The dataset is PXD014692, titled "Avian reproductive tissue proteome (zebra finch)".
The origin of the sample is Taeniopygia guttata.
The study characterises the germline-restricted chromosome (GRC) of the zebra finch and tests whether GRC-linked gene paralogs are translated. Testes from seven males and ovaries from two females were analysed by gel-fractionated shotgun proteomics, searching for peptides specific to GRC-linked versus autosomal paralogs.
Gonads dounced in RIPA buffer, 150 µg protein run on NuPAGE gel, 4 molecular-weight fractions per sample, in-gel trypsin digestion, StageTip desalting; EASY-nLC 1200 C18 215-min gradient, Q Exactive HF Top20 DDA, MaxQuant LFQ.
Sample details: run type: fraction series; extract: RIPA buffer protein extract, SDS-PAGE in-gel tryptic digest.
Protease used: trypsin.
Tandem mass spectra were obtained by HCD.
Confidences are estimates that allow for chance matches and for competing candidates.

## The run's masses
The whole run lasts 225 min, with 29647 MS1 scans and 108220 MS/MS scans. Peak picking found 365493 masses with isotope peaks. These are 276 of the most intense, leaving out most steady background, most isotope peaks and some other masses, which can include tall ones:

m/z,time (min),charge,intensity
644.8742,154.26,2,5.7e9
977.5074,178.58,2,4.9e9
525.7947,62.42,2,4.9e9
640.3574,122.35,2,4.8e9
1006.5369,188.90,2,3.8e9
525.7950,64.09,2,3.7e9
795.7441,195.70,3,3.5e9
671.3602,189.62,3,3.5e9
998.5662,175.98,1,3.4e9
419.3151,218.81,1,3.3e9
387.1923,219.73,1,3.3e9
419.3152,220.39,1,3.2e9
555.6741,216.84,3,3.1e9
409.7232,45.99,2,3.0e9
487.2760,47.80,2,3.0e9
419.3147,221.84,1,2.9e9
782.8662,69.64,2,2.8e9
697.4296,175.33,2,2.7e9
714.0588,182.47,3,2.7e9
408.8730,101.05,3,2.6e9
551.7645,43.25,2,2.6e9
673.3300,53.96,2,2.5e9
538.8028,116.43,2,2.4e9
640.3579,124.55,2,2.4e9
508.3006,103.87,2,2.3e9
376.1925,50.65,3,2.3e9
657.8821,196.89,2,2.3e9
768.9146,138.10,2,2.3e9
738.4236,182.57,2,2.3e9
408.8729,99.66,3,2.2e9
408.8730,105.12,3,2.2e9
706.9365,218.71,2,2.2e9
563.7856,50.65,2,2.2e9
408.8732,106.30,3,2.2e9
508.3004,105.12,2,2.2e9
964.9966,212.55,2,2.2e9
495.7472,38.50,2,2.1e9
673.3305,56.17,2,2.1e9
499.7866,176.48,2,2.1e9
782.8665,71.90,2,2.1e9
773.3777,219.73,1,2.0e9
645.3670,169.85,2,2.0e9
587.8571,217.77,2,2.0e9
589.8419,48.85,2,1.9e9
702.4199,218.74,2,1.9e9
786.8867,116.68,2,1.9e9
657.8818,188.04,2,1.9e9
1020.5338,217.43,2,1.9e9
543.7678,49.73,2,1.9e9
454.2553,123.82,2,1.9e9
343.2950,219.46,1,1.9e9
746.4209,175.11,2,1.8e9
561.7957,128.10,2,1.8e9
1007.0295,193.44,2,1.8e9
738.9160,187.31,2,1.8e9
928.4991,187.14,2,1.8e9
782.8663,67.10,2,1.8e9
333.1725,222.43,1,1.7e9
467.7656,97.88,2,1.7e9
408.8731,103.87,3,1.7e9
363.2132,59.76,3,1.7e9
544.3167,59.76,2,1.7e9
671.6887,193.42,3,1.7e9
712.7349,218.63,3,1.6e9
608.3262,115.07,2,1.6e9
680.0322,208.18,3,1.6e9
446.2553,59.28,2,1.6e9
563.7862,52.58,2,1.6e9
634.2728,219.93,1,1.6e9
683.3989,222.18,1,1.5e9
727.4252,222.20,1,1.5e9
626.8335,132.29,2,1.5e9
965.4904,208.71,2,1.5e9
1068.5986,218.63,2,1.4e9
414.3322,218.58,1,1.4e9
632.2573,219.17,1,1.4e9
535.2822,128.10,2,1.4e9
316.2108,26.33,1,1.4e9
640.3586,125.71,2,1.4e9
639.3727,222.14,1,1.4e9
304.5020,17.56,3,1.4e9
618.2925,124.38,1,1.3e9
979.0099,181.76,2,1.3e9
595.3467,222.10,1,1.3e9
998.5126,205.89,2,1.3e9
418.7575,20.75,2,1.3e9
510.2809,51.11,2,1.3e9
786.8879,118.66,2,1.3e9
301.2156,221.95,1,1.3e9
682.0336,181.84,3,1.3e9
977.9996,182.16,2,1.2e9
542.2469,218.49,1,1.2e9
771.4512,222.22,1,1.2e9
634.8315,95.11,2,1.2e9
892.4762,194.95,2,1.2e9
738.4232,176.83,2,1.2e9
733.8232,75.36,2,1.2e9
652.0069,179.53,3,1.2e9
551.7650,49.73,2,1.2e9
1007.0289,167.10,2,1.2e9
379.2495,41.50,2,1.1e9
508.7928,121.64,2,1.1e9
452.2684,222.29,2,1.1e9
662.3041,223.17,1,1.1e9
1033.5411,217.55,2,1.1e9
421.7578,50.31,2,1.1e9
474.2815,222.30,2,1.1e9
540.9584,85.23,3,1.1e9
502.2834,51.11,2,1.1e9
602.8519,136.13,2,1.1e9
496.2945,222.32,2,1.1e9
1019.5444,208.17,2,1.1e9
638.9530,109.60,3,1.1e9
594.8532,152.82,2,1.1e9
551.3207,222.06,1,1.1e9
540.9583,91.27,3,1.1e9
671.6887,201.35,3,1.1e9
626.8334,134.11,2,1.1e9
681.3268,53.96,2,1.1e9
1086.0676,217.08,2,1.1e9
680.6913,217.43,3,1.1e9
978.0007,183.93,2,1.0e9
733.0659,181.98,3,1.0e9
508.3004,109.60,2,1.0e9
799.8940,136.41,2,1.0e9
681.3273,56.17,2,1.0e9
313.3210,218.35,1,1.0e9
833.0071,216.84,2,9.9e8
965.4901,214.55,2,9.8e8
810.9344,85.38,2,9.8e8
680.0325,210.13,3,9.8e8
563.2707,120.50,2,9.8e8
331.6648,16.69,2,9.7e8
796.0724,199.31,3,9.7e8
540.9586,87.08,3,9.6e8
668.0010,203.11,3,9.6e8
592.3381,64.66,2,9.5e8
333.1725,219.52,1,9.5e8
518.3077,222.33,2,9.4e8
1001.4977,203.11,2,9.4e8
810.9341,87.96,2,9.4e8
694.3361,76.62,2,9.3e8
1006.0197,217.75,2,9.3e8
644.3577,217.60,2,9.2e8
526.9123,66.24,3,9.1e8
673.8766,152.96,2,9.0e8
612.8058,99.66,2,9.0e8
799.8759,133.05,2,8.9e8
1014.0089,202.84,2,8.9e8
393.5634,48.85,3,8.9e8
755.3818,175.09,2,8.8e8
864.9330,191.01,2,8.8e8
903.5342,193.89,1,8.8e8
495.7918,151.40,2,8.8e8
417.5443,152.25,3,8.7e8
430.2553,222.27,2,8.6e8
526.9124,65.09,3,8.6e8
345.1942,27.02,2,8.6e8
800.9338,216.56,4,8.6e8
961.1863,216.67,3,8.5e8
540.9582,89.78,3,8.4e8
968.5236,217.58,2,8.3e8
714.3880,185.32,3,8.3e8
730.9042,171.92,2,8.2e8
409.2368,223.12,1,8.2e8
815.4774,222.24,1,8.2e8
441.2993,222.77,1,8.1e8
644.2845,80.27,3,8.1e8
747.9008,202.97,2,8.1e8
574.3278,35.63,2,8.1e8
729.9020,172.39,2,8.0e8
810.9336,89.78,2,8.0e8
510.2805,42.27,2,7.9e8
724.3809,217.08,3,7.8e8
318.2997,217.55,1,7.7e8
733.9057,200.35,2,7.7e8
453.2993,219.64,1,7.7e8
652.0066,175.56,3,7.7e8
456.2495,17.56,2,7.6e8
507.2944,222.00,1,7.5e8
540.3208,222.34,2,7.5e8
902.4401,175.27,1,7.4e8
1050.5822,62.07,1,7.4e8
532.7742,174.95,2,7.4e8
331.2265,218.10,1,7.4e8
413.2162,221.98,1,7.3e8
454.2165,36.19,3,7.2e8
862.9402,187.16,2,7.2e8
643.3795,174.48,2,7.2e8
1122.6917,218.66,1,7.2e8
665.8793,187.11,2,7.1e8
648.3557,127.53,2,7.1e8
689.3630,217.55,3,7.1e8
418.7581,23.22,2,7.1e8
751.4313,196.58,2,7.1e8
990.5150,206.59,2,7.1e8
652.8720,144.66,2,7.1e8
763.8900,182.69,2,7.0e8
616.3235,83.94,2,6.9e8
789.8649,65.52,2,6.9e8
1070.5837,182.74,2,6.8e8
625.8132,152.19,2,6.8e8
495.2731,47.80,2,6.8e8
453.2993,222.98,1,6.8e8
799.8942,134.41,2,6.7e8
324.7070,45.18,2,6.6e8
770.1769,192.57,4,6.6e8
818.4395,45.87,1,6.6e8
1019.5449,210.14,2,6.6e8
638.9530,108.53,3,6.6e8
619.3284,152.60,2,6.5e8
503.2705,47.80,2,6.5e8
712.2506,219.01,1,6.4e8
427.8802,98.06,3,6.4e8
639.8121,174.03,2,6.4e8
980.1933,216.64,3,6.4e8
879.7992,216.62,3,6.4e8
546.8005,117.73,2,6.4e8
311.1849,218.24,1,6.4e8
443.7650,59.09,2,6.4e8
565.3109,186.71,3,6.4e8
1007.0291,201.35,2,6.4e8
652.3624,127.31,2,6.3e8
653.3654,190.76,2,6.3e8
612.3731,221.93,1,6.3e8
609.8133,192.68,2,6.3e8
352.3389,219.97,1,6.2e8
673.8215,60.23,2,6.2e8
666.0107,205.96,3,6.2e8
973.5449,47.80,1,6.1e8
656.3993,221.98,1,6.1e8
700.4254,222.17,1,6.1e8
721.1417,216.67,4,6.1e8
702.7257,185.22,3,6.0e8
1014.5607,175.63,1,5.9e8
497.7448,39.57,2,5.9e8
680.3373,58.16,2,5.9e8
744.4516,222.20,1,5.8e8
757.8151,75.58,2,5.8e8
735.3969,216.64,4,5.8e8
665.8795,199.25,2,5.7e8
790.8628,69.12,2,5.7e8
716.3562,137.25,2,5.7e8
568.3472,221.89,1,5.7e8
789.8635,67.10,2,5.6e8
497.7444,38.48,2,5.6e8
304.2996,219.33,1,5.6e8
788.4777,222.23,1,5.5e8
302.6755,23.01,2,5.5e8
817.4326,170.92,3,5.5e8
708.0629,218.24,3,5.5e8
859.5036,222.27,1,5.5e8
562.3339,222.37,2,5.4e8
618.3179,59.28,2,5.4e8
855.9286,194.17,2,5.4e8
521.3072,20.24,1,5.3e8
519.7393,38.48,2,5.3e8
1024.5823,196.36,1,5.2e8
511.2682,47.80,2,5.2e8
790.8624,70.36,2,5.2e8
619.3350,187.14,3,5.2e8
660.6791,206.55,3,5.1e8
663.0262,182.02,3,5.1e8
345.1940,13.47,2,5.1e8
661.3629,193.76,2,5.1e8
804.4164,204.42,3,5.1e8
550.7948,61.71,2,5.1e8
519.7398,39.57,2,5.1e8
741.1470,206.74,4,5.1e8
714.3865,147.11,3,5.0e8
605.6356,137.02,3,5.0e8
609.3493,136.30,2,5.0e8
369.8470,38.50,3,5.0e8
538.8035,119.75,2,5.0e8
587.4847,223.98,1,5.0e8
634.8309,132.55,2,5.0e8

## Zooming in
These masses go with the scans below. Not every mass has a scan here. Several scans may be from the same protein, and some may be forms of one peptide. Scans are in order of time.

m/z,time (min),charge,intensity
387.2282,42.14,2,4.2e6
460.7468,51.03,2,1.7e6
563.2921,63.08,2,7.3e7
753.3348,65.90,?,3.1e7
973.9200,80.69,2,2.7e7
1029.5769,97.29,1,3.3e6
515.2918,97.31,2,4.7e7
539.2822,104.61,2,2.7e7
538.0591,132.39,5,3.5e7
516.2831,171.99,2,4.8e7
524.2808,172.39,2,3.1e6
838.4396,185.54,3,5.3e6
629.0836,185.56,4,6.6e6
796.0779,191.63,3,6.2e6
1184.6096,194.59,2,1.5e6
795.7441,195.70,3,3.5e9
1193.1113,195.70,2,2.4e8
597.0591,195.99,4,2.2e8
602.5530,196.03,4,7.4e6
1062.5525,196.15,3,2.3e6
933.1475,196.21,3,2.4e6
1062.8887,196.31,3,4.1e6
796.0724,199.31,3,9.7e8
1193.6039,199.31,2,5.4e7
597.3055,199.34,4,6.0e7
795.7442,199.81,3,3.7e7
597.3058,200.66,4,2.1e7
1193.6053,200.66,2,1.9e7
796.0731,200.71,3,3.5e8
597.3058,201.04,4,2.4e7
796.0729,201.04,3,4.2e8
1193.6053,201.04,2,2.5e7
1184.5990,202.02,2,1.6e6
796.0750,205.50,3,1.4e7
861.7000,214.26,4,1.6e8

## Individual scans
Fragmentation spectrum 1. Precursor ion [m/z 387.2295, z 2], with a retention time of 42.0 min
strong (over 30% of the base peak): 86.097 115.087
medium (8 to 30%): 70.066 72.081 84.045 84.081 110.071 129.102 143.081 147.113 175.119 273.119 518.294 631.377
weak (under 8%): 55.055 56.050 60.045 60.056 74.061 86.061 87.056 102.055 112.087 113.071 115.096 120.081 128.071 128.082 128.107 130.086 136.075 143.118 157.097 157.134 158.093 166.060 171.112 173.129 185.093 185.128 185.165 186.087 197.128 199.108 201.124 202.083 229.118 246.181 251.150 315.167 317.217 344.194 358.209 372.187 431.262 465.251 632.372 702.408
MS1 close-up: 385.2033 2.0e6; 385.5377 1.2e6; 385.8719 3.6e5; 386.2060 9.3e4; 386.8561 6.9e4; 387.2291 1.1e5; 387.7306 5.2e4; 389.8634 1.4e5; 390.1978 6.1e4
Call: AALSNAVK
Confidence: 99%
Marked peaks: 60.045 = imm(S), 72.081 = imm(V), 84.081 = imm(K-NH3), 86.097 = imm(L/I), 87.056 = imm(N), 115.087 = a2, 129.102 = y1-H2O, 130.086 = y1-NH3, 143.081 = b2, 143.118 = int(AV-CO), 147.113 = y1, 157.134 = int(AL-CO), 158.093 = int(NA-CO), 171.112 = int(AV), 173.129 = int(LS-CO), 185.128 = int(AL), 186.087 = int(NA), 201.124 = int(LS), 202.083 = int(SN), 246.181 = y2, 273.119 = int(SNA), 315.167 = int(LSN), 317.217 = y3, 372.187 = int(SNAV), 431.262 = y4, 518.294 = y5, 631.377 = y6, 702.408 = y7

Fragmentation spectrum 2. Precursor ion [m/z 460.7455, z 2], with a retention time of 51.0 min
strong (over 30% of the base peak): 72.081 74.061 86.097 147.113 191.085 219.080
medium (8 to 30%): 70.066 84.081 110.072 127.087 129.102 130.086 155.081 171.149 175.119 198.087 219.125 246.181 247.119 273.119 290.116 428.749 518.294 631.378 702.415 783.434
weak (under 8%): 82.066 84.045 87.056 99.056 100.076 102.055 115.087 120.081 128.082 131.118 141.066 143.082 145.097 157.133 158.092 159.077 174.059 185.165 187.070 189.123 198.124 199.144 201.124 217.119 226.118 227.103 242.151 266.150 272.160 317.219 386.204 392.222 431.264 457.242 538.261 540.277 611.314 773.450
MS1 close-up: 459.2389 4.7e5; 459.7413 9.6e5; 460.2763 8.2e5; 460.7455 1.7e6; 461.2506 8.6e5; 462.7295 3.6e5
Against scan 1, this peptide measures about 147.03 Da heavier. Shared peaks include scan 1's y1, y2, y3, y4, y5, y6 and y7. Moved by the same mass: that scan's b2 to 290.116 (b3 here).
Call: M[Oxidation]AALSNAVK
Confidence: 99%
Marked peaks: 72.081 = imm(V), 84.081 = imm(K-NH3), 86.097 = imm(L/I), 87.056 = imm(N), 115.087 = int(AA-CO), 129.102 = y1-H2O, 130.086 = y1-NH3, 143.082 = int(AA), 147.113 = y1, 155.081 = b2-CH4SO, 191.085 = a2, 201.124 = int(LS), 219.080 = b2, 226.118 = b3-CH4SO, 246.181 = y2, 272.160 = int(ALS), 273.119 = int(SNA), 290.116 = b3, 317.219 = y3, 386.204 = int(ALSN), 428.749 = precursor-CH4SO²⁺, 431.264 = y4, 518.294 = y5, 540.277 = b6-CH4SO, 611.314 = b7-CH4SO, 631.378 = y6, 702.415 = y7, 773.450 = y8

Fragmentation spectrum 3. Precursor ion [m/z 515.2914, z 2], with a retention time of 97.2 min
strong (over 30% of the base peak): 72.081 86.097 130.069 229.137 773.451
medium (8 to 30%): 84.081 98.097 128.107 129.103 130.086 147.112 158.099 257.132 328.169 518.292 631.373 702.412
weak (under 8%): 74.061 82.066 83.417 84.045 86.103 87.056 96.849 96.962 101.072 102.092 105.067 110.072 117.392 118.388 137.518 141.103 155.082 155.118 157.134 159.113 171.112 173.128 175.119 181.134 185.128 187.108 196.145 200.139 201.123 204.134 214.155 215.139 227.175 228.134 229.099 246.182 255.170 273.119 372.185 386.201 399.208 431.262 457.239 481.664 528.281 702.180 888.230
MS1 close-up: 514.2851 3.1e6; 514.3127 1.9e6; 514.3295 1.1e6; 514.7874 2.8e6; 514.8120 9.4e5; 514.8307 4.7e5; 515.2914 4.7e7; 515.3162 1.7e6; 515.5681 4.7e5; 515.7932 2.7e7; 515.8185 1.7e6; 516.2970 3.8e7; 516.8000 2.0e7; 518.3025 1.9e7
Against scan 1, this peptide measures about 256.12 Da heavier. Recurring here: scan 1's y1, y2, y4, y5, y6 and y7. Moved by the same mass: that scan's b2 to 399.208 (b4 here).
Call: [Delta:H(2)C(2)]-VMAALSNAVK
Confidence: 85%
Marked peaks: 72.081 = imm(V), 84.081 = imm(K-NH3), 86.097 = imm(L/I), 87.056 = imm(N), 98.097 = a1, 129.103 = y1-H2O, 130.086 = y1-NH3, 147.112 = y1, 157.134 = int(AL-CO), 171.112 = int(AV), 173.128 = int(LS-CO), 185.128 = int(AL), 201.123 = int(LS), 229.137 = a2, 246.182 = y2, 257.132 = b2, 273.119 = int(SNA), 328.169 = b3, 372.185 = int(SNAV), 386.201 = int(ALSN), 399.208 = b4, 431.262 = y4, 518.292 = y5, 631.373 = y6, 702.412 = y7, 773.451 = y8

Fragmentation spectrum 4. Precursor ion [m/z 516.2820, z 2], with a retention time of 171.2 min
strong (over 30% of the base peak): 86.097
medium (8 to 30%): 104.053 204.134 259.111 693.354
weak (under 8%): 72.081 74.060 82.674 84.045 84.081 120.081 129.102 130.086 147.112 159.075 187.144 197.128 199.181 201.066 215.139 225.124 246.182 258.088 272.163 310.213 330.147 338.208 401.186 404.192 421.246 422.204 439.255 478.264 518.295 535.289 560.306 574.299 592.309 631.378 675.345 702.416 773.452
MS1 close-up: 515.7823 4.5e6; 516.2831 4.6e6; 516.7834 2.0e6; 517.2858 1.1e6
Against scan 3, this peptide measures about 1.98 Da heavier. Recurring here: that scan's y1, y2, y5, y6, y7 and y8. Moved by the same mass: scan 3's b2 to 259.111, b3 to 330.147, b4 to 401.186.
Call: [Formyl]-VMAALSNAVK
Confidence: 90%
Marked peaks: 72.081 = imm(V), 84.081 = imm(K-NH3), 86.097 = imm(L/I), 104.053 = imm(M), 129.102 = y1-H2O, 130.086 = y1-NH3, 147.112 = y1, 246.182 = y2, 259.111 = b2, 272.163 = int(ALS), 330.147 = b3, 401.186 = b4, 518.295 = y5, 631.378 = y6, 702.416 = y7, 773.452 = y8

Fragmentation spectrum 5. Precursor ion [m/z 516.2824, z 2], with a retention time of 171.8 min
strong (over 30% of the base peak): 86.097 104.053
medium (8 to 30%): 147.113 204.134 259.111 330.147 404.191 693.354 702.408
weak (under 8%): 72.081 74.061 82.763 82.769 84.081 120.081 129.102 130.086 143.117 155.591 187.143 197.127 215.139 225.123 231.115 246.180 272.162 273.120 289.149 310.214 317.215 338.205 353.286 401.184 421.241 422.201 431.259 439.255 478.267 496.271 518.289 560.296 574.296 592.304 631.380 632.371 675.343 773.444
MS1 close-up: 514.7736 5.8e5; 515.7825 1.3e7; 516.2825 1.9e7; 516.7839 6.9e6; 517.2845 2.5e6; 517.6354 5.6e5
The same precursor as scan 4. The peaks in common include scan 4's b3, b4, y1, y2, y5, y6, y7 and y8.
Call: [Formyl]-VMAALSNAVK
Confidence: 90%
Marked peaks: 72.081 = imm(V), 84.081 = imm(K-NH3), 86.097 = imm(L/I), 104.053 = imm(M), 129.102 = y1-H2O, 130.086 = y1-NH3, 147.113 = y1, 231.115 = a2, 246.180 = y2, 259.111 = b2, 273.120 = int(SNA), 317.215 = y3, 330.147 = b3, 401.184 = b4, 431.259 = y4, 518.289 = y5, 631.380 = y6, 702.408 = y7, 773.444 = y8

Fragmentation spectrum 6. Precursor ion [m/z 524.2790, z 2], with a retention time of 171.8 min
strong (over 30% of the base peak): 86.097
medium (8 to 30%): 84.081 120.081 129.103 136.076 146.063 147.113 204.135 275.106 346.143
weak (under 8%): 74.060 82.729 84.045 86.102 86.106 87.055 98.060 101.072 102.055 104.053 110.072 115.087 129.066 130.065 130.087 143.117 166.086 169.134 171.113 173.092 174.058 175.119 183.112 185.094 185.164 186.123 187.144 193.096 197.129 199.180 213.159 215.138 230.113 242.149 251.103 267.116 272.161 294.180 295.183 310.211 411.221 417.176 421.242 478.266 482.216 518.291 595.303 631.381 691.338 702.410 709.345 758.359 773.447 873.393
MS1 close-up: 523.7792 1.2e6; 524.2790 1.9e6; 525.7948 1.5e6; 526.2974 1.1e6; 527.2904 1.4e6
Relative to scan 5, the neutral mass is about 15.99 Da heavier. Shared peaks include scan 5's y1, y5, y6, y7 and y8. Moved by the same mass: scan 5's b2 to 275.106, b3 to 346.143, b4 to 417.176.
Call: [Formyl]-VM[Oxidation]AALSNAVK
Confidence: 90%
Marked peaks: 84.081 = imm(K-NH3), 86.097 = imm(L/I), 87.055 = imm(N), 104.053 = imm(M), 129.103 = y1-H2O, 130.087 = y1-NH3, 143.117 = int(AV-CO), 147.113 = y1, 171.113 = int(AV), 272.161 = int(ALS), 275.106 = b2, 346.143 = b3, 417.176 = b4, 518.291 = y5, 631.381 = y6, 702.410 = y7, 773.447 = y8

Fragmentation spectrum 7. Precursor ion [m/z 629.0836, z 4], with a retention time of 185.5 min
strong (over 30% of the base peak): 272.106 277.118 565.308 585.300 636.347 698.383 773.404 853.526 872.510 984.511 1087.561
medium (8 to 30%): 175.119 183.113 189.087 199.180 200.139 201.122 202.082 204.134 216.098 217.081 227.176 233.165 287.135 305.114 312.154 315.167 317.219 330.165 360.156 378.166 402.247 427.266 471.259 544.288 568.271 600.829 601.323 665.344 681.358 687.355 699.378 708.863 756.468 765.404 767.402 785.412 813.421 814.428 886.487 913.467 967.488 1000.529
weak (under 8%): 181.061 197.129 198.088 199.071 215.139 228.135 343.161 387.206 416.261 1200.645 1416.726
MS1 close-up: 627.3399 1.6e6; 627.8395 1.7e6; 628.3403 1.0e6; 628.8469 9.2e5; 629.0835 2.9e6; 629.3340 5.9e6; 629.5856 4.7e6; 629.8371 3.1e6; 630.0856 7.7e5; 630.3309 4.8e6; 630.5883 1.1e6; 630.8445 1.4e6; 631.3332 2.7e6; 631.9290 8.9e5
Call: KNLDNLSQALSELSNLHAYNLR
Confidence: 99%
Marked peaks: 175.119 = y1, 183.113 = int(LS-H2O), 189.087 = int(SE-CO), 198.088 = int(SQ-H2O), 199.071 = int(SE-H2O), 200.139 = int(NL-CO), 201.122 = int(LS), 202.082 = int(SN), 216.098 = int(SQ), 217.081 = int(SE), 228.135 = int(NL), 287.135 = int(SQA), 312.154 = int(LSE-H2O), 315.167 = int(NLS), 330.165 = int(LSE), 343.161 = int(NLD), 387.206 = y6²⁺, 402.247 = y3, 471.259 = b4, 544.288 = y9²⁺, 565.308 = y4, 568.271 = b5-NH3, 585.300 = b5, 600.829 = y10²⁺, 636.347 = y5, 665.344 = y11²⁺, 681.358 = b6-NH3, 698.383 = b6, 708.863 = y12²⁺, 765.404 = y13²⁺, 767.402 = b7-H2O, 773.404 = y6, 785.412 = b7, 814.428 = b15²⁺, 886.487 = y7, 913.467 = b8, 967.488 = b9-NH3, 984.511 = b9, 1000.529 = y8, 1087.561 = y9, 1200.645 = y10, 1416.726 = y12

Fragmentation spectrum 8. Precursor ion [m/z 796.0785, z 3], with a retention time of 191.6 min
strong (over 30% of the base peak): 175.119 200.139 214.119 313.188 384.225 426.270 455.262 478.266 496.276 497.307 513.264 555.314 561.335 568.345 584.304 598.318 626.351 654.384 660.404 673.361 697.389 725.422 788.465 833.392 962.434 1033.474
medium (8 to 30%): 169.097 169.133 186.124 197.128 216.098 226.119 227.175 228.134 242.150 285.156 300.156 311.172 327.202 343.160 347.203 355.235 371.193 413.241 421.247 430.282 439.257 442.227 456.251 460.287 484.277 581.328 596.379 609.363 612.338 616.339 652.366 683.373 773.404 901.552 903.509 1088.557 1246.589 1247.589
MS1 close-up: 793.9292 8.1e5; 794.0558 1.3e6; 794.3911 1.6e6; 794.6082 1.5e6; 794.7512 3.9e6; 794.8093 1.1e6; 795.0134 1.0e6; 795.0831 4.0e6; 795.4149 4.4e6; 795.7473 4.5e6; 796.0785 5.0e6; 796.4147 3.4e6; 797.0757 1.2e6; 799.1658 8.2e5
Call: NLDNLSQALSELSNLHAYNLR via the M+1 peak
Confidence: 35%
Alternative assignments: NLDNLSQALSELSN[Deamidated]LHAYNLR, probability 5%
Either deamidation, or the instrument picked a heavier isotope.
Marked peaks for the leading candidate: 175.119 = y1, 200.139 = a2, 228.134 = b2, 343.160 = b3, 773.404 = y6

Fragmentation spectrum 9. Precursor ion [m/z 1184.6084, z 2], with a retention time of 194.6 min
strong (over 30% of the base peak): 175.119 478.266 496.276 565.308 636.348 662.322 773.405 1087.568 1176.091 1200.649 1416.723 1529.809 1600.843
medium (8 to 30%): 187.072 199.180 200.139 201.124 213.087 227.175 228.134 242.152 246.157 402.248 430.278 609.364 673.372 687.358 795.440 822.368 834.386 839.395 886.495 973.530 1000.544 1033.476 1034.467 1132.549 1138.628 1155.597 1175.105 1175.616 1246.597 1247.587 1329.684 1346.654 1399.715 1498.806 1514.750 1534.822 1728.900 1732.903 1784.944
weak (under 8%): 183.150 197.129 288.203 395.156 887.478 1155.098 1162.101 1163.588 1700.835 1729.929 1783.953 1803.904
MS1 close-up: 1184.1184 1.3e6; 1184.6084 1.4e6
Call: NLDN[Ammonia-loss]LSQALSELSNLHAYNLR
Confidence: 30%
Marked peaks: 175.119 = y1, 200.139 = a2, 201.124 = int(LS), 228.134 = b2, 288.203 = y2, 402.248 = y3, 565.308 = y4, 636.348 = y5, 773.405 = y6, 822.368 = b8-NH3, 839.395 = b8, 886.495 = y7, 1000.544 = y8, 1087.568 = y9, 1176.091 = precursor-NH3²⁺, 1200.649 = y10, 1329.684 = y11, 1399.715 = y12-NH3, 1416.723 = y12, 1529.809 = y13, 1600.843 = y14, 1728.900 = y15, 1803.904 = b17

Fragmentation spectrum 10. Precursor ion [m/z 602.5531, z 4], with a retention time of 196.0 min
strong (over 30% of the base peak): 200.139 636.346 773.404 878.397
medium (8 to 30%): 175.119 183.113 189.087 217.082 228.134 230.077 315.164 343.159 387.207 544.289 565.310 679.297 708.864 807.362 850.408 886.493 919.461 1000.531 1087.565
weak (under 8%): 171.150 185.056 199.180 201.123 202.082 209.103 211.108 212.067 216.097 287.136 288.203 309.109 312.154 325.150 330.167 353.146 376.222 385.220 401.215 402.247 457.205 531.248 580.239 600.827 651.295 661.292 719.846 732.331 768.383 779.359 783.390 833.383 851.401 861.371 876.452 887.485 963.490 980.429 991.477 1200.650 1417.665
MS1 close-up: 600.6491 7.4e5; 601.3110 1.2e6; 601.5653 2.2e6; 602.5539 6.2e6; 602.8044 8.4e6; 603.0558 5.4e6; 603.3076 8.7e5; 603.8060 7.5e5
Call: no confident match

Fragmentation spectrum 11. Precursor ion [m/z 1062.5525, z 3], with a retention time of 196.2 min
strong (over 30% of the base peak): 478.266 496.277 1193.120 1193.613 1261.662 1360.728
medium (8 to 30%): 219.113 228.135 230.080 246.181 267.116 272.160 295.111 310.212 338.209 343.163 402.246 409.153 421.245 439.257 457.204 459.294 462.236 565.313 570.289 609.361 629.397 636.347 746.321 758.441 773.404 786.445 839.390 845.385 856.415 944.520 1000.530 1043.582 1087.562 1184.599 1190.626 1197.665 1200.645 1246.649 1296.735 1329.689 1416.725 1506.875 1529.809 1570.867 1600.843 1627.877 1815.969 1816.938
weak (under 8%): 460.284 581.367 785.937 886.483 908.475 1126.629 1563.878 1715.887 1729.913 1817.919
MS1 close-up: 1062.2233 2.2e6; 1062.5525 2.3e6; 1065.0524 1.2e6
Call: NLDNLSQALSELSNLHAYNLRVDPVNFK via the M+1 peak
Confidence: 90%
Marked peaks: 228.135 = b2, 343.163 = b3, 457.204 = b4, 570.289 = b5, 839.390 = b8-NH3, 856.415 = b8, 1000.530 = y17²⁺, 1200.645 = y21²⁺

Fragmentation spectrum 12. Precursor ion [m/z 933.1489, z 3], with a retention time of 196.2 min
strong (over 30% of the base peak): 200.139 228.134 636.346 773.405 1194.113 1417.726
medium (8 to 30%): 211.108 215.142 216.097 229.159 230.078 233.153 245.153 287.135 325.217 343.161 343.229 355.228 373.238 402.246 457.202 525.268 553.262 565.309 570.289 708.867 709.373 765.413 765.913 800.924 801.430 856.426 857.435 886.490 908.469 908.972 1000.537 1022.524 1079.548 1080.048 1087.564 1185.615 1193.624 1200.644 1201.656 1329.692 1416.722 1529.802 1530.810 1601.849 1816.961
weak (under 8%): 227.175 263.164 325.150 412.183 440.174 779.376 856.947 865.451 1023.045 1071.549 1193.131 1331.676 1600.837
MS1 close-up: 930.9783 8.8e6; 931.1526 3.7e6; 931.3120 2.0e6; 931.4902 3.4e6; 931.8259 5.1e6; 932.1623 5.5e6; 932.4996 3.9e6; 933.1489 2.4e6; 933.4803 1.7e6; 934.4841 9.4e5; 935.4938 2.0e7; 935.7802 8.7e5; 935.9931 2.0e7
Against scan 7, this peptide measures about 284.12 Da heavier. Recurring here: that scan's y6, y7, y8, y9, y10, y12, y12²⁺ and y13²⁺.
Call: NAVKNLDNLSQALSELSNLHAYNLR
Confidence: 90%
Marked peaks: 287.135 = int(SQA), 343.161 = int(NLD), 402.246 = y3, 457.202 = int(NLDN), 565.309 = y4, 636.346 = y5, 708.867 = y12²⁺, 709.373 = y12²⁺+i, 765.413 = y13²⁺, 765.913 = y13²⁺+i, 773.405 = y6, 800.924 = y14²⁺, 801.430 = y14²⁺+i, 886.490 = y7, 908.469 = y16²⁺, 908.972 = y16²⁺+i, 1000.537 = y8, 1079.548 = y19²⁺, 1080.048 = y19²⁺+i, 1087.564 = y9, 1200.644 = y10, 1201.656 = y10+i, 1329.692 = y11, 1416.722 = y12, 1417.726 = y12+i, 1529.802 = y13, 1530.810 = y13+i, 1600.837 = y14, 1601.849 = y14+i

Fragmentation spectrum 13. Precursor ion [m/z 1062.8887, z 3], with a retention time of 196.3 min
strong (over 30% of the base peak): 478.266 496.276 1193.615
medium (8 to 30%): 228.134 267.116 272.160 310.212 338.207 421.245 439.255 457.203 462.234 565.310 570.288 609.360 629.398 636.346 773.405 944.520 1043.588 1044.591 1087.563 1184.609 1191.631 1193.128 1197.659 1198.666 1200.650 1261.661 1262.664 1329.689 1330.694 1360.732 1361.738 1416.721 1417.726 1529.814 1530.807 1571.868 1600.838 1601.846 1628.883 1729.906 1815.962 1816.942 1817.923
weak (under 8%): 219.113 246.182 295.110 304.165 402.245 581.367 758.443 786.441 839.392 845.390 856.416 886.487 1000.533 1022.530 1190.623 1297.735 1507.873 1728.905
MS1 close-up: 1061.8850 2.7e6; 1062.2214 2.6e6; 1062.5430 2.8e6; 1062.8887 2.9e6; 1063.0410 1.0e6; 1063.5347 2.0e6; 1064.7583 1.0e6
Call: NLDNLSQALSELSNLHAYNLRVDPVNFK via the M+2 peak
Confidence: 60%
Marked peaks: 228.134 = b2, 457.203 = b4, 570.288 = b5, 839.392 = b8-NH3, 856.416 = b8, 1000.533 = y17²⁺, 1191.631 = y21-H2O²⁺, 1200.650 = y21²⁺

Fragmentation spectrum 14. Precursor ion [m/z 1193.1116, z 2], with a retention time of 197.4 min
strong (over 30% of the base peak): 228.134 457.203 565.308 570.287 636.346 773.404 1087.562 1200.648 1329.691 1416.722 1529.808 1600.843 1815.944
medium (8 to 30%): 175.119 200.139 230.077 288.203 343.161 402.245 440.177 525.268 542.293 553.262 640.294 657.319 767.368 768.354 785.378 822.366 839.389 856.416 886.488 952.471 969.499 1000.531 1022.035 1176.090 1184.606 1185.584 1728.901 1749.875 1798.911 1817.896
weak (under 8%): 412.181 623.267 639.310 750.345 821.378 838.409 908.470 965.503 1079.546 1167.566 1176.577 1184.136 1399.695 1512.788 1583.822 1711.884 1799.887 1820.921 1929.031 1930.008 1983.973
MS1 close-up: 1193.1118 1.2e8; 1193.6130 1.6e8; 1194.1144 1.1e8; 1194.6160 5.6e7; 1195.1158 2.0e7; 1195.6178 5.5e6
Compared with scan 7, the neutral mass is about 128.10 Da lighter. Shared peaks include that scan's y4, y5, y6, y7, y8, y9, y10 and y12. Shifted by that mass: that scan's b4 to 343.161 (b3 here), b5 to 457.203 (b4 here), b6 to 570.287 (b5 here), b7 to 657.319 (b6 here), b8 to 785.378 (b7 here).
Call: NLDNLSQALSELSNLHAYNLR
Confidence: 99%
Marked peaks: 175.119 = y1, 200.139 = a2, 228.134 = b2, 230.077 = int(DN), 288.203 = y2, 343.161 = b3, 402.245 = y3, 440.177 = b4-NH3, 457.203 = b4, 542.293 = a5, 553.262 = b5-NH3, 565.308 = y4, 570.287 = b5, 636.346 = y5, 639.310 = b6-H2O, 640.294 = b6-NH3, 657.319 = b6, 767.368 = b7-H2O, 768.354 = b7-NH3, 773.404 = y6, 785.378 = b7, 838.409 = b8-H2O, 839.389 = b8-NH3, 856.416 = b8, 886.488 = y7, 908.470 = y16²⁺, 952.471 = b9-NH3, 969.499 = b9, 1000.531 = y8, 1022.035 = y18²⁺, 1079.546 = y19²⁺, 1087.562 = y9, 1167.566 = b11-H2O, 1184.606 = precursor-NH3²⁺, 1185.584 = b11, 1200.648 = y10, 1329.691 = y11, 1399.695 = y12-NH3, 1416.722 = y12, 1512.788 = y13-NH3, 1529.808 = y13, 1583.822 = y14-NH3, 1600.843 = y14, 1711.884 = y15-NH3, 1728.901 = y15, 1749.875 = b16, 1798.911 = y16-NH3, 1815.944 = y16, 1820.921 = b17, 1929.031 = y17, 1983.973 = b18

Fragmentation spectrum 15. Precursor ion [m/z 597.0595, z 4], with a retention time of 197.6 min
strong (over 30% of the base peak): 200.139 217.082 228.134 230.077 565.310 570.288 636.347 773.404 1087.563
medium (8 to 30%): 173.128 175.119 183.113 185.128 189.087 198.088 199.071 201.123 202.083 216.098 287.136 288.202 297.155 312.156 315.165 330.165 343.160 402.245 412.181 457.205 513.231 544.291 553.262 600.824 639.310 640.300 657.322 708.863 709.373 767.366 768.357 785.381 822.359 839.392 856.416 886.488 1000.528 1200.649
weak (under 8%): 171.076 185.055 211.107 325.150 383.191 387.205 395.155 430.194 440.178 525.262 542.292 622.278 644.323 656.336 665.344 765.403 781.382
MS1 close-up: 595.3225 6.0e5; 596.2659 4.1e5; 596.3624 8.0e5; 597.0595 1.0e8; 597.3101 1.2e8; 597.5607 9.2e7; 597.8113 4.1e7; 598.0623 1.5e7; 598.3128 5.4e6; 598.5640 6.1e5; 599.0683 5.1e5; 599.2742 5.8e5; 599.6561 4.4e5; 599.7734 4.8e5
The same neutral mass as scan 14, in a different charge state and at about the same time. The peaks in common include scan 14's y3, y4, y5, y6, y7, y8, y9 and y10.
Call: NLDNLSQALSELSNLHAYNLR
Confidence: 99%
Marked peaks: 173.128 = int(LS-CO), 175.119 = y1, 183.113 = int(LS-H2O), 185.128 = int(AL), 189.087 = int(SE-CO), 198.088 = int(SQ-H2O), 199.071 = int(SE-H2O), 200.139 = a2, 201.123 = int(LS), 202.083 = int(SN), 211.107 = b2-NH3, 216.098 = int(SQ), 217.082 = int(SE), 228.134 = b2, 230.077 = int(DN), 287.136 = int(SQA), 288.202 = y2, 312.156 = int(LSE-H2O), 315.165 = a3, 325.150 = b3-H2O, 330.165 = int(LSE), 343.160 = b3, 387.205 = y6²⁺, 402.245 = y3, 430.194 = int(DNLS), 440.178 = b4-NH3, 457.205 = b4, 542.292 = a5, 544.291 = y9²⁺, 553.262 = b5-NH3, 565.310 = y4, 570.288 = b5, 600.824 = y10²⁺, 636.347 = y5, 639.310 = b6-H2O, 640.300 = b6-NH3, 656.336 = y11-H2O²⁺, 657.322 = b6, 665.344 = y11²⁺, 708.863 = y12²⁺, 765.403 = y13²⁺, 767.366 = b7-H2O, 768.357 = b7-NH3, 773.404 = y6, 785.381 = b7, 839.392 = b8-NH3, 856.416 = b8, 886.488 = y7, 1000.528 = y8, 1087.563 = y9, 1200.649 = y10

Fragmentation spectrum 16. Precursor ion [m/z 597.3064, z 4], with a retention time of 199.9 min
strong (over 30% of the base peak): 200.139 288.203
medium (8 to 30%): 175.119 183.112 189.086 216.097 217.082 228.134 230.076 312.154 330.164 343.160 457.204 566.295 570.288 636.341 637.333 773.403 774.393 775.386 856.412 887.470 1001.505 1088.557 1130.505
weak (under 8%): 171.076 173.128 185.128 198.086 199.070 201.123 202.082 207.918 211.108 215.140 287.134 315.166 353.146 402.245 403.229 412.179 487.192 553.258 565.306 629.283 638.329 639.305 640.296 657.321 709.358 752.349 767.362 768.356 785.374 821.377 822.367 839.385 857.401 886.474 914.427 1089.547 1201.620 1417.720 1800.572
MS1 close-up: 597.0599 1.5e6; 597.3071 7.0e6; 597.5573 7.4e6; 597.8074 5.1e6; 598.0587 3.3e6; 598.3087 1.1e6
Against scan 15, this peptide measures about 0.99 Da heavier. Shared peaks include scan 15's b3, b4, b5, b6, b7, b8, y1 and y2. Shifted by that mass: that scan's y3 to 403.229, y4 to 566.295, y5 to 637.333, y6 to 774.393, y7 to 887.470.
Call: NLDNLSQALSELSNLHAYN[Deamidated]LR
Confidence: 99%
Marked peaks: 173.128 = int(LS-CO), 175.119 = y1, 183.112 = int(LS-H2O), 185.128 = int(AL), 189.086 = int(SE-CO), 198.086 = int(SQ-H2O), 199.070 = int(SE-H2O), 200.139 = a2, 201.123 = int(LS), 202.082 = int(SN), 211.108 = b2-NH3, 216.097 = int(SQ), 217.082 = int(SE), 228.134 = b2, 230.076 = int(DN), 287.134 = int(SQA), 288.203 = y2, 312.154 = int(LSE-H2O), 315.166 = a3, 330.164 = int(LSE), 343.160 = b3, 403.229 = y3, 457.204 = b4, 487.192 = int(HAYN[Deamidated]), 553.258 = b5-NH3, 566.295 = y4, 570.288 = b5, 637.333 = y5, 639.305 = b6-H2O, 640.296 = b6-NH3, 657.321 = b6, 709.358 = y12²⁺, 767.362 = b7-H2O, 768.356 = b7-NH3, 774.393 = y6, 785.374 = b7, 839.385 = b8-NH3, 856.412 = b8, 887.470 = y7, 1001.505 = y8, 1088.557 = y9, 1201.620 = y10, 1417.720 = y12

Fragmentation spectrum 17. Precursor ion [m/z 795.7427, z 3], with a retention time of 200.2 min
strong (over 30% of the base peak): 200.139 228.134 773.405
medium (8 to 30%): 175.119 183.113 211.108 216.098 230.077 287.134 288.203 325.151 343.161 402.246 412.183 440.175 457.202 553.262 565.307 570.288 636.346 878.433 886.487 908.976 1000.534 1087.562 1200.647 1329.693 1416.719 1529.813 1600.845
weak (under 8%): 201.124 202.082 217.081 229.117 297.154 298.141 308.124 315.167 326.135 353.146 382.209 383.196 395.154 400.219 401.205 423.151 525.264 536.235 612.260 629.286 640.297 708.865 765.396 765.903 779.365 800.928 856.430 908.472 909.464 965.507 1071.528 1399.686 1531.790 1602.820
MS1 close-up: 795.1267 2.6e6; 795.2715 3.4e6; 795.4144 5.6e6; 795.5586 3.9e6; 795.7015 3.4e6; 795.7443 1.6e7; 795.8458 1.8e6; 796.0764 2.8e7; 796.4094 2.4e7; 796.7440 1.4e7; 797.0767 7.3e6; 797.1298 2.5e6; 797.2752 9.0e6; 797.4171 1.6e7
The same neutral mass as scan 14, in a different charge state, but 3 min later. The peaks in common include scan 14's y8, y9, y10, y11, y12, y13, y14 and y16²⁺.
Call: NLDNLSQALSELSNLHAYNLR
Confidence: 99%
Marked peaks: 175.119 = y1, 183.113 = int(LS-H2O), 200.139 = a2, 201.124 = int(LS), 202.082 = int(SN), 211.108 = b2-NH3, 216.098 = int(SQ), 217.081 = int(SE), 228.134 = b2, 229.117 = int(LD), 230.077 = int(DN), 287.134 = int(SQA), 288.203 = y2, 315.167 = a3, 325.151 = b3-H2O, 326.135 = b3-NH3, 343.161 = b3, 400.219 = int(LSQA), 401.205 = int(ALSE), 402.246 = y3, 440.175 = b4-NH3, 457.202 = b4, 553.262 = b5-NH3, 565.307 = y4, 570.288 = b5, 636.346 = y5, 640.297 = b6-NH3, 708.865 = y12²⁺, 773.405 = y6, 800.928 = y14²⁺, 886.487 = y7, 908.472 = y16²⁺, 908.976 = y16²⁺+i, 1000.534 = y8, 1087.562 = y9, 1200.647 = y10, 1329.693 = y11, 1399.686 = y12-NH3, 1416.719 = y12, 1529.813 = y13, 1600.845 = y14

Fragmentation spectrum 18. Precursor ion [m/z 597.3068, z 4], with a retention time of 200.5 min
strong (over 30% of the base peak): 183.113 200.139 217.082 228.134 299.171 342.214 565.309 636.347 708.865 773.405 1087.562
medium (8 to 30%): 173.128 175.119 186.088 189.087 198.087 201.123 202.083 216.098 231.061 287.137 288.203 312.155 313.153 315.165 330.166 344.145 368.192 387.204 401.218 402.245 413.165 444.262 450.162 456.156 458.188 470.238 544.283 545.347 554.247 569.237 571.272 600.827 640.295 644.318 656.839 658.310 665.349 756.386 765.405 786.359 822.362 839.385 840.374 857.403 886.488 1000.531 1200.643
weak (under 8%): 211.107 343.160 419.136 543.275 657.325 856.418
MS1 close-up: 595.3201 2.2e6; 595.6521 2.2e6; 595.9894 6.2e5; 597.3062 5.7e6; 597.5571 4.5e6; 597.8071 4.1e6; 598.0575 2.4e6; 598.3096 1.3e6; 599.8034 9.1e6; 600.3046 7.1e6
Same precursor as scan 16. A modification may sit on another residue here, which would move the fragments between the two sites. Shared peaks include scan 16's b2, b3, y1 and y2.
Call: NLDN[Deamidated]LSQALSELSNLHAYNLR
Confidence: 90%
Alternative assignments: N[Deamidated]LDNLSQALSELSNLHAYNLR, probability 5%
Same sequence; the site is what is uncertain.
Marked peaks for the leading candidate: 173.128 = int(LS-CO), 175.119 = y1, 183.113 = int(LS-H2O), 189.087 = int(SE-CO), 198.087 = int(SQ-H2O), 200.139 = a2, 201.123 = int(LS), 202.083 = int(SN), 211.107 = b2-NH3, 216.098 = int(SQ), 217.082 = int(SE), 228.134 = b2, 231.061 = int(DN[Deamidated]), 287.137 = int(SQA), 288.203 = y2, 312.155 = int(LSE-H2O), 315.165 = a3, 330.166 = int(LSE), 343.160 = b3, 344.145 = int(LDN[Deamidated]), 387.204 = y6²⁺, 402.245 = y3, 458.188 = b4, 543.275 = a5, 544.283 = y9²⁺, 554.247 = b5-NH3, 565.309 = y4, 571.272 = b5, 600.827 = y10²⁺, 636.347 = y5, 640.295 = b6-H2O, 656.839 = y11-NH3²⁺, 658.310 = b6, 665.349 = y11²⁺, 708.865 = y12²⁺, 756.386 = y6-NH3, 765.405 = y13²⁺, 773.405 = y6, 786.359 = b7, 839.385 = b8-H2O, 840.374 = b8-NH3, 857.403 = b8, 886.488 = y7, 1000.531 = y8, 1087.562 = y9, 1200.643 = y10

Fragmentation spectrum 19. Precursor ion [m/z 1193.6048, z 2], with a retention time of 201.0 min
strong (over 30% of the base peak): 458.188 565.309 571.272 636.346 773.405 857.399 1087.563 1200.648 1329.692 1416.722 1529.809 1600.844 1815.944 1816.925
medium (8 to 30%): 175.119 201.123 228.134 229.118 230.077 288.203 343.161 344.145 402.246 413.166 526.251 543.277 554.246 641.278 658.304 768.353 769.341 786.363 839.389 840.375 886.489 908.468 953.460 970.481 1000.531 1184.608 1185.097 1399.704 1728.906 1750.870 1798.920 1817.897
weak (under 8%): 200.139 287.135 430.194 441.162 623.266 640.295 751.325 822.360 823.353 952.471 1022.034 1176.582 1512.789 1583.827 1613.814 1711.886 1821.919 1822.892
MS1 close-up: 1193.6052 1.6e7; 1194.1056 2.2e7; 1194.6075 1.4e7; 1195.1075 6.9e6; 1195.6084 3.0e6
The same neutral mass as scan 18, at another charge and at about the same time. A modification may sit on another residue here, which would move the fragments between the two sites. Recurring here: that scan's y3, y4, y5, y6, y7, y8, y9 and y10.
Call: N[Deamidated]LDNLSQALSELSNLHAYNLR
Confidence: 95%
Marked peaks: 175.119 = y1, 200.139 = int(NL-CO), 201.123 = a2, 228.134 = int(NL), 229.118 = b2, 230.077 = int(DN), 287.135 = int(SQA), 288.203 = y2, 343.161 = int(LDN), 344.145 = b3, 402.246 = y3, 430.194 = a4, 441.162 = b4-NH3, 458.188 = b4, 543.277 = a5, 554.246 = b5-NH3, 565.309 = y4, 571.272 = b5, 636.346 = y5, 640.295 = b6-H2O, 641.278 = b6-NH3, 658.304 = b6, 768.353 = b7-H2O, 769.341 = b7-NH3, 773.405 = y6, 786.363 = b7, 839.389 = b8-H2O, 840.375 = b8-NH3, 857.399 = b8, 886.489 = y7, 908.468 = y16²⁺, 952.471 = b9-H2O, 953.460 = b9-NH3, 970.481 = b9, 1000.531 = y8, 1022.034 = y18²⁺, 1087.563 = y9, 1184.608 = precursor-H2O²⁺, 1185.097 = precursor-NH3²⁺, 1200.648 = y10, 1329.692 = y11, 1399.704 = y12-NH3, 1416.722 = y12, 1512.789 = y13-NH3, 1529.809 = y13, 1583.827 = y14-NH3, 1600.844 = y14, 1613.814 = b15, 1711.886 = y15-NH3, 1728.906 = y15, 1750.870 = b16, 1798.920 = y16-NH3, 1815.944 = y16

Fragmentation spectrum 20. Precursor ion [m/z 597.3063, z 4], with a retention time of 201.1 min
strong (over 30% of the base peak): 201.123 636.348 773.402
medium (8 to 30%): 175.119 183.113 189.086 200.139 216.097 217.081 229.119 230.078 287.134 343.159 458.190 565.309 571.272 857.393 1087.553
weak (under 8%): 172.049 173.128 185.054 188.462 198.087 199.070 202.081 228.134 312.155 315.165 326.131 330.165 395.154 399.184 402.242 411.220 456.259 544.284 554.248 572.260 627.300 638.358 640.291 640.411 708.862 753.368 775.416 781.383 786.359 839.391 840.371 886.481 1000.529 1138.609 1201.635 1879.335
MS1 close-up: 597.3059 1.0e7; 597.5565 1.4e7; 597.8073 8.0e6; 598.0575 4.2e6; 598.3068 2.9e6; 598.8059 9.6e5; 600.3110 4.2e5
Same precursor as scan 16. A modification may sit on another residue here, which would move the fragments between the two sites. Recurring here: that scan's b2, b3 and y1.
Call: NLDN[Deamidated]LSQALSELSNLHAYNLR
Confidence: 60%
Alternative assignments: N[Deamidated]LDNLSQALSELSNLHAYNLR, probability 35%
Same sequence; the site is what is uncertain.
Marked peaks for the leading candidate: 173.128 = int(LS-CO), 175.119 = y1, 183.113 = int(LS-H2O), 189.086 = int(SE-CO), 198.087 = int(SQ-H2O), 199.070 = int(SE-H2O), 200.139 = a2, 201.123 = int(LS), 202.081 = int(SN), 216.097 = int(SQ), 217.081 = int(SE), 228.134 = b2, 229.119 = int(LD), 287.134 = int(SQA), 312.155 = int(LSE-H2O), 315.165 = a3, 326.131 = b3-NH3, 330.165 = int(LSE), 343.159 = b3, 402.242 = y3, 458.190 = b4, 544.284 = y9²⁺, 554.248 = b5-NH3, 565.309 = y4, 571.272 = b5, 636.348 = y5, 640.291 = b6-H2O, 708.862 = y12²⁺, 773.402 = y6, 786.359 = b7, 839.391 = b8-H2O, 840.371 = b8-NH3, 857.393 = b8, 886.481 = y7, 1000.529 = y8, 1087.553 = y9

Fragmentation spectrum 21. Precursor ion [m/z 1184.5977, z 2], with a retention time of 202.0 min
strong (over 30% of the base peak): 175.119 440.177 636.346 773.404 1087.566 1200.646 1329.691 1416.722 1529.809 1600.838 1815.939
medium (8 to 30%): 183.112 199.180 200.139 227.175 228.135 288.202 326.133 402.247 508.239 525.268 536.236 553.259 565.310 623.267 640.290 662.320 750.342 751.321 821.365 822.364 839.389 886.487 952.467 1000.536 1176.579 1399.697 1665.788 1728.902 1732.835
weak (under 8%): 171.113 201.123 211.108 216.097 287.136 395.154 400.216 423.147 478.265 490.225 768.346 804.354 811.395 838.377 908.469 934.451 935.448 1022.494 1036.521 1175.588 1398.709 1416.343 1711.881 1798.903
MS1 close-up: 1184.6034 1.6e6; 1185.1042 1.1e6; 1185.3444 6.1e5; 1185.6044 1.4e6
Call: N[Ammonia-loss]LDNLSQALSELSNLHAYNLR
Confidence: 45%
Alternative assignments: NLDN[Ammonia-loss]LSQALSELSNLHAYNLR, probability 25%
Same sequence; the site is what is uncertain.
Marked peaks for the leading candidate: 175.119 = y1, 183.112 = a2, 200.139 = int(NL-CO), 201.123 = int(LS), 211.108 = b2, 216.097 = int(SQ), 228.135 = int(NL), 287.136 = int(SQA), 288.202 = y2, 326.133 = b3, 400.216 = int(LSQA), 402.247 = y3, 423.147 = b4-NH3, 440.177 = b4, 525.268 = a5, 536.236 = b5-NH3, 553.259 = b5, 565.310 = y4, 623.267 = b6-NH3, 636.346 = y5, 640.290 = b6, 750.342 = b7-H2O, 751.321 = b7-NH3, 768.346 = b7, 773.404 = y6, 811.395 = a8, 821.365 = b8-H2O, 822.364 = b8-NH3, 839.389 = b8, 886.487 = y7, 908.469 = y16²⁺, 934.451 = b9-H2O, 935.448 = b9-NH3, 952.467 = b9, 1000.536 = y8, 1087.566 = y9, 1175.588 = precursor-H2O²⁺, 1200.646 = y10, 1329.691 = y11, 1398.709 = y12-H2O, 1399.697 = y12-NH3, 1416.722 = y12, 1529.809 = y13, 1600.838 = y14, 1711.881 = y15-NH3, 1728.902 = y15, 1732.835 = b16, 1798.903 = y16-NH3, 1815.939 = y16

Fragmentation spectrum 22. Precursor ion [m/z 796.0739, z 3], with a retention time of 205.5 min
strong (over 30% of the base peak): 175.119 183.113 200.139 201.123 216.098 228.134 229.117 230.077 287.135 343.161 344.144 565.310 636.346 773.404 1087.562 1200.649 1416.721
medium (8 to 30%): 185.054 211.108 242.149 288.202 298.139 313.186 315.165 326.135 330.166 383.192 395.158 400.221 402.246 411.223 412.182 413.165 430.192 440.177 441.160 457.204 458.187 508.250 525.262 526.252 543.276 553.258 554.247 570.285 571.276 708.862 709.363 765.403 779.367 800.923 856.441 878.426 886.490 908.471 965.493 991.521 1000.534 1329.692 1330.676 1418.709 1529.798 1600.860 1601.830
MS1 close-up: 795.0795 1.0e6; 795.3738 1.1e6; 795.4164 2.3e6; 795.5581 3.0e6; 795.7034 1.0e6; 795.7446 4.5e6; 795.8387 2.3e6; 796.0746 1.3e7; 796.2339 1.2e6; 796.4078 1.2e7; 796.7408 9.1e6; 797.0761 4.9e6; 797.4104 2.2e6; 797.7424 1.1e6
Same neutral mass as scan 18, at another charge, but 5 min later. Shared peaks include scan 18's y5, y6, y7, y8, y9, y10, y12²⁺ and y13²⁺.
Call: NLDN[Deamidated]LSQALSELSNLHAYNLR
Confidence: 65%
Alternative assignments: N[Deamidated]LDNLSQALSELSNLHAYNLR, probability 15%; NLDNLSQALSELSNLHAYNLR via the M+1 peak, probability 15%
Marked peaks for the leading candidate: 175.119 = y1, 183.113 = int(LS-H2O), 200.139 = a2, 201.123 = int(LS), 211.108 = b2-NH3, 216.098 = int(SQ), 228.134 = b2, 229.117 = int(LD), 287.135 = int(SQA), 288.202 = y2, 313.186 = int(QAL), 315.165 = a3, 326.135 = b3-NH3, 330.166 = int(LSE), 343.161 = b3, 344.144 = int(LDN[Deamidated]), 400.221 = int(LSQA), 402.246 = y3, 430.192 = a4, 440.177 = b4-H2O, 441.160 = b4-NH3, 458.187 = b4, 543.276 = a5, 553.258 = b5-H2O, 554.247 = b5-NH3, 565.310 = y4, 571.276 = b5, 636.346 = y5, 708.862 = y12²⁺, 709.363 = y12²⁺+i, 765.403 = y13²⁺, 773.404 = y6, 800.923 = y14²⁺, 856.441 = y15-NH3²⁺, 886.490 = y7, 908.471 = y16²⁺, 1000.534 = y8, 1087.562 = y9, 1200.649 = y10, 1329.692 = y11, 1416.721 = y12, 1529.798 = y13

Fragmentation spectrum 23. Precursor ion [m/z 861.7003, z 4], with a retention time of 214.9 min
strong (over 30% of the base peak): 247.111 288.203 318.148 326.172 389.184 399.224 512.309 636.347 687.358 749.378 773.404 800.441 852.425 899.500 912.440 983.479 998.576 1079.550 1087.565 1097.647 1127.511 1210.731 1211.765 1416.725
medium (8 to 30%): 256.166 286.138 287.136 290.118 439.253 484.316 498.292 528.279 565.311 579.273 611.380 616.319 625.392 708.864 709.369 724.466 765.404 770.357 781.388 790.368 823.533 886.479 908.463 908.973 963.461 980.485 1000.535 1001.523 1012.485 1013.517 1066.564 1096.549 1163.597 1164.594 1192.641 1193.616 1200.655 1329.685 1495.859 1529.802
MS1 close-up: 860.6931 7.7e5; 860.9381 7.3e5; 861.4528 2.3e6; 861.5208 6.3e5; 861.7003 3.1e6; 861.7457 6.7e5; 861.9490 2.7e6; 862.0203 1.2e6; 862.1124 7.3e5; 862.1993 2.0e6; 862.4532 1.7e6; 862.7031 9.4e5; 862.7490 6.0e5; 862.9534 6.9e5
Against scan 12, this peptide measures about 646.35 Da heavier. The peaks in common include that scan's y10, y11, y12, y12²⁺, y13, y13²⁺, y16²⁺ and y19²⁺.
Call: VM[Oxidation]AALSNAVK[Carboxymethyl]NLDNLSQALSELSNLHAYNLR
Confidence: 65%
Marked peaks: 247.111 = b2, 256.166 = int(AAL), 287.136 = int(SQA), 288.203 = y2, 290.118 = int(M[Oxidation]AA), 318.148 = b3, 389.184 = b4, 565.311 = y4, 636.347 = y5, 708.864 = y12²⁺, 709.369 = y12²⁺+i, 749.378 = b14-H2O²⁺, 765.404 = y13²⁺, 773.404 = y6, 886.479 = y7, 908.463 = y16²⁺, 1000.535 = y8, 1013.517 = y18-NH3²⁺, 1066.564 = y29³⁺, 1079.550 = y19²⁺, 1087.565 = y9, 1200.655 = y10, 1329.685 = y11, 1416.725 = y12, 1529.802 = y13

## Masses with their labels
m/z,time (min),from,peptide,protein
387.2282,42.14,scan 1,AALSNAVK,HBAD (or a close relative)
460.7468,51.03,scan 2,M[Oxidation]AALSNAVK,HBAD (or a close relative)
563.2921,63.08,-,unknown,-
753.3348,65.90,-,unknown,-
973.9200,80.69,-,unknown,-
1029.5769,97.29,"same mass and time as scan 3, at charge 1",[Delta:H(2)C(2)]-VMAALSNAVK,HBAD (or a close relative)
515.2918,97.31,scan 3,[Delta:H(2)C(2)]-VMAALSNAVK,HBAD (or a close relative)
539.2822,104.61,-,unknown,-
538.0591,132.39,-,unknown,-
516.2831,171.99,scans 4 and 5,[Formyl]-VMAALSNAVK,HBAD (or a close relative)
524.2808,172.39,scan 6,[Formyl]-VM[Oxidation]AALSNAVK,HBAD (or a close relative)
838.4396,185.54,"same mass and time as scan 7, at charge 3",KNLDNLSQALSELSNLHAYNLR,HBAD (or a close relative)
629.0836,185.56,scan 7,KNLDNLSQALSELSNLHAYNLR,HBAD (or a close relative)
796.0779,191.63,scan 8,NLDNLSQALSELSNLHAYNLR via the M+1 peak (only a guess),"HBAD (or a close relative), if the peptide is right"
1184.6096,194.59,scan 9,NLDN[Ammonia-loss]LSQALSELSNLHAYNLR (only a guess),"HBAD (or a close relative), if the peptide is right"
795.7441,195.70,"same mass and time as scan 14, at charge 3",NLDNLSQALSELSNLHAYNLR,HBAD (or a close relative)
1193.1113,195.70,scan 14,NLDNLSQALSELSNLHAYNLR,HBAD (or a close relative)
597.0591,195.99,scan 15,NLDNLSQALSELSNLHAYNLR,HBAD (or a close relative)
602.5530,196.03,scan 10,unknown,-
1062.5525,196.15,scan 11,NLDNLSQALSELSNLHAYNLRVDPVNFK via the M+1 peak,HBAD (or a close relative)
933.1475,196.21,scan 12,NAVKNLDNLSQALSELSNLHAYNLR,HBAD (or a close relative)
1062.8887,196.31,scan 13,NLDNLSQALSELSNLHAYNLRVDPVNFK via the M+2 peak (uncertain),"HBAD (or a close relative), if the peptide is right"
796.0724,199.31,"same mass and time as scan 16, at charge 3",NLDNLSQALSELSNLHAYN[Deamidated]LR,HBAD (or a close relative)
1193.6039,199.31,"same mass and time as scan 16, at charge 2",NLDNLSQALSELSNLHAYN[Deamidated]LR,HBAD (or a close relative)
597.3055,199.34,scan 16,NLDNLSQALSELSNLHAYN[Deamidated]LR,HBAD (or a close relative)
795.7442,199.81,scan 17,NLDNLSQALSELSNLHAYNLR,HBAD (or a close relative)
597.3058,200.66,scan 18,NLDN[Deamidated]LSQALSELSNLHAYNLR (site uncertain),HBAD (or a close relative)
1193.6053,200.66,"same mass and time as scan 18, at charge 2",NLDN[Deamidated]LSQALSELSNLHAYNLR (site uncertain),HBAD (or a close relative)
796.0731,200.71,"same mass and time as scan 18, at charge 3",NLDN[Deamidated]LSQALSELSNLHAYNLR (site uncertain),HBAD (or a close relative)
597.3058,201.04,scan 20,NLDN[Deamidated]LSQALSELSNLHAYNLR (site uncertain),HBAD (or a close relative)
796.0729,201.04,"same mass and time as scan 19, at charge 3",N[Deamidated]LDNLSQALSELSNLHAYNLR,HBAD (or a close relative)
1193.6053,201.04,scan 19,N[Deamidated]LDNLSQALSELSNLHAYNLR,HBAD (or a close relative)
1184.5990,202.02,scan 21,N[Ammonia-loss]LDNLSQALSELSNLHAYNLR (only a guess),"HBAD (or a close relative), if the peptide is right"
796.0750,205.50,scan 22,NLDN[Deamidated]LSQALSELSNLHAYNLR (modification uncertain),HBAD (or a close relative)
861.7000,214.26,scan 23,VM[Oxidation]AALSNAVK[Carboxymethyl]NLDNLSQALSELSNLHAYNLR (uncertain),"HBAD (or a close relative), if the peptide is right"

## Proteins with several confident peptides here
- Scans 1, 2, 3, 4, 5, 6, 7, 11, 12, 14, 15, 16, 17, 18, 19, 20 and 22: 7 peptides of Hemoglobin alpha, subunit D (HBAD, B5FXM1). These scans cover residues 62-99 of its 141 residues. Scans 8, 9, 13, 21 and 23 may belong here too.